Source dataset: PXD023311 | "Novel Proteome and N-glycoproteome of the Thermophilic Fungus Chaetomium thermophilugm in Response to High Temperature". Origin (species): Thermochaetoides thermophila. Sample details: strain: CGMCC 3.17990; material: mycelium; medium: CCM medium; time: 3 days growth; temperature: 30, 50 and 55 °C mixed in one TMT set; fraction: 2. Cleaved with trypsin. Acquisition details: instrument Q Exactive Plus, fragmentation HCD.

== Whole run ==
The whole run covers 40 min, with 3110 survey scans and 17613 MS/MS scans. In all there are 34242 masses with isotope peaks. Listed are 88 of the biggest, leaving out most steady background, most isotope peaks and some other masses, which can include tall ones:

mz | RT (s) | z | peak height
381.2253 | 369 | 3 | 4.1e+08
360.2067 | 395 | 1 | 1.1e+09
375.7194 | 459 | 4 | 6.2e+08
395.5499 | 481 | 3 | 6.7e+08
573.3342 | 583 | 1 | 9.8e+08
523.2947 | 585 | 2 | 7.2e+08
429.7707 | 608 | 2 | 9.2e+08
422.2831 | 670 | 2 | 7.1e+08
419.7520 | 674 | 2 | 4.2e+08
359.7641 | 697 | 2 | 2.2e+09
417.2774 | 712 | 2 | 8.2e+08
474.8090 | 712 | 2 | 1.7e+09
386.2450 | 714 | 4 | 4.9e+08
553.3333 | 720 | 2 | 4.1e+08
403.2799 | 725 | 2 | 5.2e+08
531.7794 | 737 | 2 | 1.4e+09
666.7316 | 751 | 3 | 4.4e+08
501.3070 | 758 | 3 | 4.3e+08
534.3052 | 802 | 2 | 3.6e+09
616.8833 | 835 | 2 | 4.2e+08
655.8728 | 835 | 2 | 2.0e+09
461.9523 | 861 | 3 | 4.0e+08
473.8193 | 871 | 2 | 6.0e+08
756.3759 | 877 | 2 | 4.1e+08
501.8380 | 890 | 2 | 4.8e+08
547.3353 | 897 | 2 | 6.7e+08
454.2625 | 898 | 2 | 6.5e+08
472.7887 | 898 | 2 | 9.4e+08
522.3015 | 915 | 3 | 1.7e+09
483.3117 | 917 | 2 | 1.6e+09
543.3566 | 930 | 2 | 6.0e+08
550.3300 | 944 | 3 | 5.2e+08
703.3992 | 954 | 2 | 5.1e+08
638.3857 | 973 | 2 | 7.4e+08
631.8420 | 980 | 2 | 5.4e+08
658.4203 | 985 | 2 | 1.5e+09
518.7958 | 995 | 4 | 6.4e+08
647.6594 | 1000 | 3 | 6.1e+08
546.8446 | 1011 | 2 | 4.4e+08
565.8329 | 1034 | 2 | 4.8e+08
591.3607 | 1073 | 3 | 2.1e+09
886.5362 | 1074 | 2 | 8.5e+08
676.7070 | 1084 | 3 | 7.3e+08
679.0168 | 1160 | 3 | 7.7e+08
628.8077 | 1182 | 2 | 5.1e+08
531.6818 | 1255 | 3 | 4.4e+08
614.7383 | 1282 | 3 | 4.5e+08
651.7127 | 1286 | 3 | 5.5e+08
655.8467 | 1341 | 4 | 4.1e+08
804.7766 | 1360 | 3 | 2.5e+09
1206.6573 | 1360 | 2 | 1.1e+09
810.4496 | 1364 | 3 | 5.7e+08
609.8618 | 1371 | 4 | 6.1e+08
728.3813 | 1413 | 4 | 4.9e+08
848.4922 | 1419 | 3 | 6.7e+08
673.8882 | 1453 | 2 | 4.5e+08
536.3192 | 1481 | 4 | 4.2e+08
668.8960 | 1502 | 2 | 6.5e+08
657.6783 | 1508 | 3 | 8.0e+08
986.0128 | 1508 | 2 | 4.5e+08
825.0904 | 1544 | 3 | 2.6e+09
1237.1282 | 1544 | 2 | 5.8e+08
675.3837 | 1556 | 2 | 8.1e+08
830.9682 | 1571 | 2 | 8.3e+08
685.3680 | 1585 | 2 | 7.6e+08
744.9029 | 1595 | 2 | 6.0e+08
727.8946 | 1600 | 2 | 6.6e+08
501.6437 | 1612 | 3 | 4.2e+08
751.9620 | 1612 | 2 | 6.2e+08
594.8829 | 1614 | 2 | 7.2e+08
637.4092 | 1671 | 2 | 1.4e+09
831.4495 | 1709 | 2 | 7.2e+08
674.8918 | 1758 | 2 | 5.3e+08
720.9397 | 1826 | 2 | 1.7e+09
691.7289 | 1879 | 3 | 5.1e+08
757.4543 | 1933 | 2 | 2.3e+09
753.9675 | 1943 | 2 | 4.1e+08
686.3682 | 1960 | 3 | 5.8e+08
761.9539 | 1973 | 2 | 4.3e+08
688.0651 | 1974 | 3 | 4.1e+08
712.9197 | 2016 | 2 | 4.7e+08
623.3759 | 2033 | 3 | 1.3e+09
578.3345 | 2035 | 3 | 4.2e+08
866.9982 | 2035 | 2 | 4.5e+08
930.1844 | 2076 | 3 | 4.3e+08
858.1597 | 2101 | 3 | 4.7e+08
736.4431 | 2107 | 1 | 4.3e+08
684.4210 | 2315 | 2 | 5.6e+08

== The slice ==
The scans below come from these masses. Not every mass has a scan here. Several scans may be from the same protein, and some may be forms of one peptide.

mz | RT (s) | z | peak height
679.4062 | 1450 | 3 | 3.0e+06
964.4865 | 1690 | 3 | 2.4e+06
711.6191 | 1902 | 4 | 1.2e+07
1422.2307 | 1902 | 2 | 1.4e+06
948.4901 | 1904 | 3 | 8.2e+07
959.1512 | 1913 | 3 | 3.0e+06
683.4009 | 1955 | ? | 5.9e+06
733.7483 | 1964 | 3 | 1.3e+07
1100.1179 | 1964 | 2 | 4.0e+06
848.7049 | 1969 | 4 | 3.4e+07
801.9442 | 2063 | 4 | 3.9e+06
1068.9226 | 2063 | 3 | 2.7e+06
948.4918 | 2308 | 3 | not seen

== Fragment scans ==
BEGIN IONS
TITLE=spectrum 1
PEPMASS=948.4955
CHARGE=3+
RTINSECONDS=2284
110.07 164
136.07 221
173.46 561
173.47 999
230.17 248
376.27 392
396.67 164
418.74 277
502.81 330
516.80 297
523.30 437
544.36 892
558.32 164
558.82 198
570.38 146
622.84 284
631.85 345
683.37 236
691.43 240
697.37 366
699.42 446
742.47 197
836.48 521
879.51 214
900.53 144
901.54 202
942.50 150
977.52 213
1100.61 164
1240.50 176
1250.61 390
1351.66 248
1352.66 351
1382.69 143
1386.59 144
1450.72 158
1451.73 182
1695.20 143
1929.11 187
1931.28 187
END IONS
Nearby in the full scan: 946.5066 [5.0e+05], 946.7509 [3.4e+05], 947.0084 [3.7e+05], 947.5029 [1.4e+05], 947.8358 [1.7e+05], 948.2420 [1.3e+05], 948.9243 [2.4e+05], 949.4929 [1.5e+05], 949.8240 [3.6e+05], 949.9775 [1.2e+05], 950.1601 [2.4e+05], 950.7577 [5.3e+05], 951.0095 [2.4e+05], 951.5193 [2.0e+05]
What each peak is: 836.48 = b5+ | 699.42 = b4+ | 1250.61 = y10+ | 697.37 = b10++ | 1352.66 = y11+ isotope | 631.85 = b9++ | 516.80 = b7++ | 622.84 = b9-H2O++ | 418.74 = b5++ | 1351.66 = y11+ | 230.17 = intact tag | 977.52 = y7+ | 558.82 = b8-H2O++ isotope | 1451.73 = y12+ isotope | 558.32 = b8-H2O++ | 110.07 = imm(H) | 1450.72 = y12+ | 570.38 = b3+
Proposed peptide: (tmt)-LQVEHPVTEMVTGTDLVEWQFR (prob. 90%)
Protein: Acetyl-CoA hydrolase (CTHT_0015140, G0S1X1, Chaetomium thermophilum)

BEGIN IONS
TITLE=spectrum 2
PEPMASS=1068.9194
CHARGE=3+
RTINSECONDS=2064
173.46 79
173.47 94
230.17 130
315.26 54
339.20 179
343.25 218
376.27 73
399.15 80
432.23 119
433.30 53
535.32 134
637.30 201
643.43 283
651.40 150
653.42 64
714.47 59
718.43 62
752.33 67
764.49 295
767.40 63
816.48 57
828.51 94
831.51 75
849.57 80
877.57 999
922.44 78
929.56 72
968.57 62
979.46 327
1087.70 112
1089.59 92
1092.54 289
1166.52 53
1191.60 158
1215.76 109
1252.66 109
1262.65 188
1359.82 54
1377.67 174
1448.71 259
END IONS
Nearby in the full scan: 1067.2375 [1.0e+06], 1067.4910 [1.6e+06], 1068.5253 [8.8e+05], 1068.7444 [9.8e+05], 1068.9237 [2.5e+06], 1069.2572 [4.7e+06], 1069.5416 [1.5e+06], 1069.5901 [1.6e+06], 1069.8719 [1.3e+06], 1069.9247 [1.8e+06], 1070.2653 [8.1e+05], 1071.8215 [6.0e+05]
What each peak is: 877.57 = b6+ | 979.46 = y9+ | 764.49 = b5+ | 1092.54 = y10+ | 1448.71 = y14+ | 343.25 = b1+ | 637.30 = y5+ | 1262.65 = y12+ | 339.20 = internal PLQ | 1377.67 = y13+ | 1191.60 = y11+ | 651.40 = b4+ | 535.32 = internal PPNLL | 230.17 = intact tag | 1087.70 = b8+ | 1215.76 = b9+ | 849.57 = a6+ | 922.44 = y8+ | 752.33 = y6+ | 315.26 = a1+ | 1359.82 = b11+
Proposed peptide: (tmt)-LPPNLLPLQSGIGNIAN(deam)AVIGGLDNSNFR (prob. 90%)
Protein: Acetyl-CoA hydrolase (CTHT_0015140, G0S1X1, Chaetomium thermophilum)

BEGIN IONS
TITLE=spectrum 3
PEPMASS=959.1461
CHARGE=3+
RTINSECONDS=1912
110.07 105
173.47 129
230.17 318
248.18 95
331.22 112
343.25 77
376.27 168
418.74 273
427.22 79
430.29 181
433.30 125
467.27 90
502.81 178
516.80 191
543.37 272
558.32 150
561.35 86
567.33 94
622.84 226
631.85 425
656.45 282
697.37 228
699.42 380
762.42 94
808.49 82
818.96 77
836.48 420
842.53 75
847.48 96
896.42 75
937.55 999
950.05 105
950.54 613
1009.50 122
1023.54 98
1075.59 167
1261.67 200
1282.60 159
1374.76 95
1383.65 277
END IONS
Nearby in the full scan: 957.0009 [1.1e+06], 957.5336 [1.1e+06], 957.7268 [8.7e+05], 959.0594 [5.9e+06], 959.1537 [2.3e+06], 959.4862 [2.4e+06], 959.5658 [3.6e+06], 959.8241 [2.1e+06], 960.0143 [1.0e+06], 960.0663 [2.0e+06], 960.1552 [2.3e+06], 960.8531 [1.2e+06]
Against scan 1, this peptide measures about 31.95 Da heavier. Recurring here: scan 1's b4+, b5+, b5++, b7++, b9++ and b10++.
What each peak is: 631.85 = b9++ | 836.48 = b5+ | 699.42 = b4+ | 230.17 = intact tag | 1383.65 = y11+ | 418.74 = b5++ | 697.37 = b10++ | 622.84 = b9-H2O++ | 516.80 = b7++ | 1282.60 = y10+ | 558.32 = b8-H2O++ | 1009.50 = y7+ | 110.07 = imm(H) | 567.33 = b8++ | 467.27 = b6++ | 808.49 = a5+ | 427.22 = internal PVTE | 343.25 = b1+ | 896.42 = y6+
Proposed peptide: (tmt)-LQVEHPVTEMVTGTDLVEW(diox)QFR (prob. 80%); else something else (prob. 20%)
Protein: Acetyl-CoA hydrolase (CTHT_0015140, G0S1X1, Chaetomium thermophilum), if the peptide is right

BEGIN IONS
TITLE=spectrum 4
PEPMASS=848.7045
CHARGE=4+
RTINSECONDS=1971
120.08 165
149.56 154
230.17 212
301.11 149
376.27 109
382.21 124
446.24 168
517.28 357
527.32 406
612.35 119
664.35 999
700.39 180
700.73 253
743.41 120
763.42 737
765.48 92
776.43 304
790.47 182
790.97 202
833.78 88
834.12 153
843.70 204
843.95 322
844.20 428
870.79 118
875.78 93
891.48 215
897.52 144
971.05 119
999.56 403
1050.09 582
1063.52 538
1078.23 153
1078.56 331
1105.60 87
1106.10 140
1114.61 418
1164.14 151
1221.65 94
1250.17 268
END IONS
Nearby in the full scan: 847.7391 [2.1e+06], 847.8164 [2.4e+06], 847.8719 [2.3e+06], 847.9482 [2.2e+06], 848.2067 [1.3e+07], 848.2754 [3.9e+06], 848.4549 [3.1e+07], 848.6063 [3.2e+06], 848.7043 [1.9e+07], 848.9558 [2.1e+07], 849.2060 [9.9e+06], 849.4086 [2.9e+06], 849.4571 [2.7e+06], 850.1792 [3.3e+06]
What each peak is: 664.35 = b4+ | 763.42 = b5+ | 1050.09 = y13++ | 1063.52 = b8+ | 844.20 = precursor-NH3++++ isotope | 1114.61 = y14++ | 527.32 = y8+++ | 999.56 = y12++ | 517.28 = b3+ | 843.95 = precursor-NH3++++ | 776.43 = y15+++ | 1250.17 = y17++ | 700.73 = y13+++ isotope | 891.48 = b6+ | 230.17 = intact tag | 843.70 = precursor-H2O++++ | 790.97 = y8++ isotope | 790.47 = y8++ | 700.39 = y13+++ | 446.24 = b2+ | 120.08 = imm(F) | 834.12 = y17+++ isotope | 1164.14 = y15++ | 301.11 = internal QGD | 897.52 = y10++ | 1106.10 = y14-NH3++ | 743.41 = y14+++ | 971.05 = y11++ | 376.27 = y1+ | 1221.65 = y16++ | 875.78 = b19+++ | 833.78 = y17+++ | 1105.60 = y14-H2O++
Proposed peptide: (tmt)-SEAFVQGDVETGFVDK(tmt)WRDELFK(tmt) picked at isotope +2 (prob. 99%)
Protein: Acetyl-CoA hydrolase (CTHT_0015140, G0S1X1, Chaetomium thermophilum)

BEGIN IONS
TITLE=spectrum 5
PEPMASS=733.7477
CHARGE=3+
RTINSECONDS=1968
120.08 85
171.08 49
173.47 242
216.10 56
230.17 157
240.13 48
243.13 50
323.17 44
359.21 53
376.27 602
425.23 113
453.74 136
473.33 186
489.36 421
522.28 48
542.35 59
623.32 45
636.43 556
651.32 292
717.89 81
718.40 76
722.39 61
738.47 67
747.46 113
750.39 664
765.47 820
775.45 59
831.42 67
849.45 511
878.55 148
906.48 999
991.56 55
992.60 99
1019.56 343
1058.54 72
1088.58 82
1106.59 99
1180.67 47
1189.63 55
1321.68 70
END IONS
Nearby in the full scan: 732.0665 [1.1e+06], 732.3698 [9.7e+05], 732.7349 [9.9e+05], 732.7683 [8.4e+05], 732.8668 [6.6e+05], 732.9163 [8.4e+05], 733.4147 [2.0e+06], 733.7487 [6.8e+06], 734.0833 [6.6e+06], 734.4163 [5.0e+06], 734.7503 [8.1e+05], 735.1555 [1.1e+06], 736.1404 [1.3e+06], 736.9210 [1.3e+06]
What each peak is: 906.48 = b6+ | 765.47 = y4+ | 750.39 = b4+ | 376.27 = y1+ | 636.43 = y3+ | 849.45 = b5+ | 489.36 = y2+ | 1019.56 = b7+ | 651.32 = b3+ | 230.17 = intact tag | 878.55 = y5+ | 747.46 = y4-H2O+ | 992.60 = y6+ | 1106.59 = b8+ | 120.08 = imm(F) | 1088.58 = b8-H2O+ | 1321.68 = b10+ | 722.39 = a4+ | 216.10 = internal TN | 1189.63 = b9-H2O+ | 991.56 = a7+ | 359.21 = b1+ | 243.13 = internal IE | 522.28 = b2+ | 1180.67 = y8+ | 623.32 = a3+
Proposed peptide: (tmt)-EYEVVGLSTNIEFLK(tmt) (prob. 99%)
Protein: Acetyl-CoA hydrolase (CTHT_0015140, G0S1X1, Chaetomium thermophilum)

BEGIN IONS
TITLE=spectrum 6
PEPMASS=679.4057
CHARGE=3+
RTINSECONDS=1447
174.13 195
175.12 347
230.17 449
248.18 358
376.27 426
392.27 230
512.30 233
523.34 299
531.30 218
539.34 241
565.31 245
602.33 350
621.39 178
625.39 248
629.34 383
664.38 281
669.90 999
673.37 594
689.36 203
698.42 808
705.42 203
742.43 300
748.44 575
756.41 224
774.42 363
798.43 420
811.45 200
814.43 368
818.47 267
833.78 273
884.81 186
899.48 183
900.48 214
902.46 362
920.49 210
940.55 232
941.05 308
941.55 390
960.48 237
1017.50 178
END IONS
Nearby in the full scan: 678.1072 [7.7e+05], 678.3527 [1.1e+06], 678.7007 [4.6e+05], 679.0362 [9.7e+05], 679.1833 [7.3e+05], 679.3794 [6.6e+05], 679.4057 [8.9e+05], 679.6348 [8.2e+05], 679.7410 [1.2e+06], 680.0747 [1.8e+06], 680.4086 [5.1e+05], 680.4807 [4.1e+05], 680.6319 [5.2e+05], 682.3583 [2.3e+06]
What each peak is: 669.90 = b10++ | 698.42 = y6+ | 230.17 = intact tag | 175.12 = y1+ | 818.47 = b13++ | 900.48 = y8+ | 705.42 = b11++
Proposed peptide: (tmt)-LLLRPQSVSN(deam)APEIIR (prob. 45%); else something else (prob. 55%)
Protein: Acetyl-CoA hydrolase (CTHT_0015140, G0S1X1, Chaetomium thermophilum), if the peptide is right

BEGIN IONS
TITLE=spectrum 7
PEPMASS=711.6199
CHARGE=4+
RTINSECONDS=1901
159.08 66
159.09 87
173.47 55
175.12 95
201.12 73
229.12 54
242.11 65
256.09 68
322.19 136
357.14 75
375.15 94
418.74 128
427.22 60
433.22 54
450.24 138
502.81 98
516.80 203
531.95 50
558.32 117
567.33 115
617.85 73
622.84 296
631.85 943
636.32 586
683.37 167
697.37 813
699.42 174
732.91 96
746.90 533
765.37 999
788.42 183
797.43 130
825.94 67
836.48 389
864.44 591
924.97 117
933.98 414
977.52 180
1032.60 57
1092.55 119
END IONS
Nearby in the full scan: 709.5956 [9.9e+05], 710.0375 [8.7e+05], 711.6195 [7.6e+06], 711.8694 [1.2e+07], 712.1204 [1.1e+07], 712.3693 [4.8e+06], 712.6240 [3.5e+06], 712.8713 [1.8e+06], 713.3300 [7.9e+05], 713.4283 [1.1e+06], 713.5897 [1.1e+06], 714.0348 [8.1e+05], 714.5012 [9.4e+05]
The same neutral mass as scan 1, at another charge, but 6 min earlier. The peaks in common include scan 1's b4+, b5+, b5++, b7++, b9++, b10++ and y7+.
What each peak is: 765.37 = y5+ | 631.85 = b9++ | 697.37 = b10++ | 864.44 = y6+ | 636.32 = y4+ | 746.90 = b11++ | 933.98 = b15++ | 836.48 = b5+ | 622.84 = b9-H2O++ | 516.80 = b7++ | 788.42 = b12-H2O++ | 977.52 = y7+ | 699.42 = b4+ | 450.24 = y3+ | 322.19 = y2+ | 797.43 = b12++ | 418.74 = b5++ | 1092.55 = y8+ | 924.97 = b15-H2O++ | 558.32 = b8-H2O++ | 567.33 = b8++ | 175.12 = y1+ | 375.15 = internal TGTD | 159.09 = imm(W) | 201.12 = internal VT | 825.94 = b13++ | 159.08 = internal TG | 427.22 = internal PVTE | 1032.60 = b7+ | 229.12 = internal VE | 433.22 = y3-NH3+
Proposed peptide: (tmt)-LQVEHPVTEMVTGTDLVEWQFR (prob. 99%)
Protein: Acetyl-CoA hydrolase (CTHT_0015140, G0S1X1, Chaetomium thermophilum)

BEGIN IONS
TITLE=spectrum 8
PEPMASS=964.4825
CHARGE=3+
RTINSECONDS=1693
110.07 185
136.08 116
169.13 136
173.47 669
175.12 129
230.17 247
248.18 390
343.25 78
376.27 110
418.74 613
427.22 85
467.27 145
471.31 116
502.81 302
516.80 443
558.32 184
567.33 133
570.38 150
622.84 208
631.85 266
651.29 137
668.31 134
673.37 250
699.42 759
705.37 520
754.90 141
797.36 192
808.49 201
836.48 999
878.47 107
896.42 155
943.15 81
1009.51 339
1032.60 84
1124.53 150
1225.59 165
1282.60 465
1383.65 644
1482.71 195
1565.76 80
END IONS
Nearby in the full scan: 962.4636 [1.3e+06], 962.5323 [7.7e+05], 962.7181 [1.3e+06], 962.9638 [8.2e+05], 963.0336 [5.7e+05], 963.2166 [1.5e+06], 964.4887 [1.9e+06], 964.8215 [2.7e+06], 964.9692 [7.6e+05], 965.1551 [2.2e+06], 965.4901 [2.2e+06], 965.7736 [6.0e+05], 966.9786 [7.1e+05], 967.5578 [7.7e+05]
Against scan 1, this peptide measures about 47.96 Da heavier. The peaks in common include that scan's b3+, b4+, b5+, b5++, b7++ and b9++.
What each peak is: 836.48 = b5+ | 699.42 = b4+ | 1383.65 = y11+ | 418.74 = b5++ | 705.37 = b10++ | 1282.60 = y10+ | 516.80 = b7++ | 1009.51 = y7+ | 631.85 = b9++ | 230.17 = intact tag | 622.84 = b9-H2O++ | 808.49 = a5+ | 1482.71 = y12+ | 797.36 = y5+ | 110.07 = imm(H) | 558.32 = b8-H2O++ | 1225.59 = y9+ | 896.42 = y6+ | 570.38 = b3+ | 1124.53 = y8+ | 467.27 = b6++ | 754.90 = b11++ | 651.29 = y4-NH3+ | 668.31 = y4+ | 567.33 = b8++ | 175.12 = y1+ | 471.31 = b2+ | 427.22 = internal PVTE | 1032.60 = b7+ | 943.15 = precursor-CH4SO+++ | 1565.76 = y13-CH4SO+ | 343.25 = b1+
Proposed peptide: (tmt)-LQVEHPVTEM(ox)VTGTDLVEW(diox)QFR (prob. 85%); else something else (prob. 15%)
Protein: Acetyl-CoA hydrolase (CTHT_0015140, G0S1X1, Chaetomium thermophilum)

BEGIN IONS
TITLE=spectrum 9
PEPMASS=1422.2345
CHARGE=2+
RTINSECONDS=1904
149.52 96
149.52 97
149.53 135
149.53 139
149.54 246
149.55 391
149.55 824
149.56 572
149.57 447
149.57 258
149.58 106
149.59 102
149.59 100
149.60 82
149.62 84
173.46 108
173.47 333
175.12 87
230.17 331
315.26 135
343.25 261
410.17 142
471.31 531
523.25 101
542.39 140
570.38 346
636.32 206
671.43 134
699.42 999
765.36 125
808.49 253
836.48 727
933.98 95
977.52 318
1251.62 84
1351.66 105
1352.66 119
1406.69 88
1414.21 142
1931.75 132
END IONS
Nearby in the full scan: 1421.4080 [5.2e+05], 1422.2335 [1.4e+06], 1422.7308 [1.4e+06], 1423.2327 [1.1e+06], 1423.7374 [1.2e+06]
Same neutral mass as scan 7, at another charge and at about the same time. Recurring here: that scan's b4+, b5+, b15++, y1+, y4+, y5+ and y7+.
What each peak is: 699.42 = b4+ | 836.48 = b5+ | 471.31 = b2+ | 570.38 = b3+ | 230.17 = intact tag | 977.52 = y7+ | 343.25 = b1+ | 808.49 = a5+ | 636.32 = y4+ | 542.39 = a3+ | 315.26 = a1+ | 671.43 = a4+ | 765.36 = y5+ | 1352.66 = y11+ isotope | 1351.66 = y11+ | 933.98 = b15++ | 175.12 = y1+
Proposed peptide: (tmt)-LQVEHPVTEMVTGTDLVEWQFR (prob. 90%)
Protein: Acetyl-CoA hydrolase (CTHT_0015140, G0S1X1, Chaetomium thermophilum)

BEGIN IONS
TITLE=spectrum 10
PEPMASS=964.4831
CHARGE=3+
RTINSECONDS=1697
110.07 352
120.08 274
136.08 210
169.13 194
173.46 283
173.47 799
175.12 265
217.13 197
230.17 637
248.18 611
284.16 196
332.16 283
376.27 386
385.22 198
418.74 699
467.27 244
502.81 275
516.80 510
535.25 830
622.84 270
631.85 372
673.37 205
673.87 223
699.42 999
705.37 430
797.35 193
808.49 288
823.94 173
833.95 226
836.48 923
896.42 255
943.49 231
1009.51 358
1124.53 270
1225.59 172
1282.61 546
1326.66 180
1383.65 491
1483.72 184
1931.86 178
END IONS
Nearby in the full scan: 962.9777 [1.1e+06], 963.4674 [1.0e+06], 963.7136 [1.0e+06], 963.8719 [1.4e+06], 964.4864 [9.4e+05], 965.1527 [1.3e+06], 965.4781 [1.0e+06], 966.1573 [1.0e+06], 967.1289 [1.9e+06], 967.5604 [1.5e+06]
Same precursor as scan 8 and at about the same time. Recurring here: that scan's y1+, y5+, y6+, y7+, y8+, y9+, y10+ and y11+.
What each peak is: 699.42 = b4+ | 836.48 = b5+ | 418.74 = b5++ | 230.17 = intact tag | 1282.61 = y10+ | 516.80 = b7++ | 1383.65 = y11+ | 705.37 = b10++ | 631.85 = b9++ | 1009.51 = y7+ | 110.07 = imm(H) | 808.49 = a5+ | 120.08 = imm(F) | 1124.53 = y8+ | 622.84 = b9-H2O++ | 175.12 = y1+ | 896.42 = y6+ | 467.27 = b6++ | 797.35 = y5+ | 1225.59 = y9+
Proposed peptide: (tmt)-LQVEHPVTEM(ox)VTGTDLVEW(diox)QFR (prob. 85%); else something else (prob. 15%)
Protein: Acetyl-CoA hydrolase (CTHT_0015140, G0S1X1, Chaetomium thermophilum)

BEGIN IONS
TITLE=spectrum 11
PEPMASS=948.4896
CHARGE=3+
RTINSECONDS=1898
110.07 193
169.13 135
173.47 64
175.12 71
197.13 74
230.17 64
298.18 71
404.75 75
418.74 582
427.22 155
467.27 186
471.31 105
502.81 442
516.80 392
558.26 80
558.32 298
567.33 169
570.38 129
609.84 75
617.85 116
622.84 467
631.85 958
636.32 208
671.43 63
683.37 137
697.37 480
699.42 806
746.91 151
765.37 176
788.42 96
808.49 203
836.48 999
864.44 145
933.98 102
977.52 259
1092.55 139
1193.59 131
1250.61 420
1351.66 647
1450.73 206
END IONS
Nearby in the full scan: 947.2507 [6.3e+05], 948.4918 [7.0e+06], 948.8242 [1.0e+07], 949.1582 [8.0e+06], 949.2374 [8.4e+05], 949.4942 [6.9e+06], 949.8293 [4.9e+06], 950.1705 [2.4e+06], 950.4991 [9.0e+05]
The same neutral mass as scan 7, at another charge and at about the same time. Shared peaks include scan 7's b11++, b15++, y1+, y4+, y5+, y6+, y7+ and y8+.
What each peak is: 836.48 = b5+ | 631.85 = b9++ | 699.42 = b4+ | 1351.66 = y11+ | 418.74 = b5++ | 697.37 = b10++ | 622.84 = b9-H2O++ | 1250.61 = y10+ | 516.80 = b7++ | 558.32 = b8-H2O++ | 977.52 = y7+ | 636.32 = y4+ | 1450.73 = y12+ | 808.49 = a5+ | 110.07 = imm(H) | 467.27 = b6++ | 765.37 = y5+ | 567.33 = b8++ | 427.22 = internal PVTE | 746.91 = b11++ | 864.44 = y6+ | 1092.55 = y8+ | 169.13 = internal PV-CO | 1193.59 = y9+ | 570.38 = b3+ | 471.31 = b2+ | 933.98 = b15++ | 788.42 = b12-H2O++ | 558.26 = internal PVTEM | 197.13 = internal PV | 298.18 = internal PVT | 175.12 = y1+ | 230.17 = intact tag | 671.43 = a4+
Proposed peptide: (tmt)-LQVEHPVTEMVTGTDLVEWQFR (prob. 99%)
Protein: Acetyl-CoA hydrolase (CTHT_0015140, G0S1X1, Chaetomium thermophilum)

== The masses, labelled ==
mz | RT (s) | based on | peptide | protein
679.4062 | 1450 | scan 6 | (tmt)-LLLRPQSVSN(deam)APEIIR (only a guess) | Acetyl-CoA hydrolase (G0S1X1), if the peptide is right
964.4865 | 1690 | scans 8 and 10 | (tmt)-LQVEHPVTEM(ox)VTGTDLVEW(diox)QFR | Acetyl-CoA hydrolase (G0S1X1)
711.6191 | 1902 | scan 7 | (tmt)-LQVEHPVTEMVTGTDLVEWQFR | Acetyl-CoA hydrolase (G0S1X1)
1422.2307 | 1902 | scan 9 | (tmt)-LQVEHPVTEMVTGTDLVEWQFR | Acetyl-CoA hydrolase (G0S1X1)
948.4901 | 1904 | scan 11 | (tmt)-LQVEHPVTEMVTGTDLVEWQFR | Acetyl-CoA hydrolase (G0S1X1)
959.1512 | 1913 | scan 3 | (tmt)-LQVEHPVTEMVTGTDLVEW(diox)QFR (uncertain) | Acetyl-CoA hydrolase (G0S1X1), if the peptide is right
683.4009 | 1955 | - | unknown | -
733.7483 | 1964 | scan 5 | (tmt)-EYEVVGLSTNIEFLK(tmt) | Acetyl-CoA hydrolase (G0S1X1)
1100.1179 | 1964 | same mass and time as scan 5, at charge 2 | (tmt)-EYEVVGLSTNIEFLK(tmt) | Acetyl-CoA hydrolase (G0S1X1)
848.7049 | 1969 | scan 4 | (tmt)-SEAFVQGDVETGFVDK(tmt)WRDELFK(tmt) picked at isotope +2 | Acetyl-CoA hydrolase (G0S1X1)
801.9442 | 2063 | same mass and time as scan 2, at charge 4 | (tmt)-LPPNLLPLQSGIGNIAN(deam)AVIGGLDNSNFR | Acetyl-CoA hydrolase (G0S1X1)
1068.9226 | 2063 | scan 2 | (tmt)-LPPNLLPLQSGIGNIAN(deam)AVIGGLDNSNFR | Acetyl-CoA hydrolase (G0S1X1)
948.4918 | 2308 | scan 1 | (tmt)-LQVEHPVTEMVTGTDLVEWQFR | Acetyl-CoA hydrolase (G0S1X1)

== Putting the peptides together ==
- Scans 1, 2, 4, 5, 7, 8, 9, 10 and 11: 4 peptides of Acetyl-CoA hydrolase (CTHT_0015140, G0S1X1, Chaetomium thermophilum). These scans cover residues 269-297, 986-1007, 1110-1124 and 1129-1151 of its 1587 residues. Scans 3 and 6 may belong here too.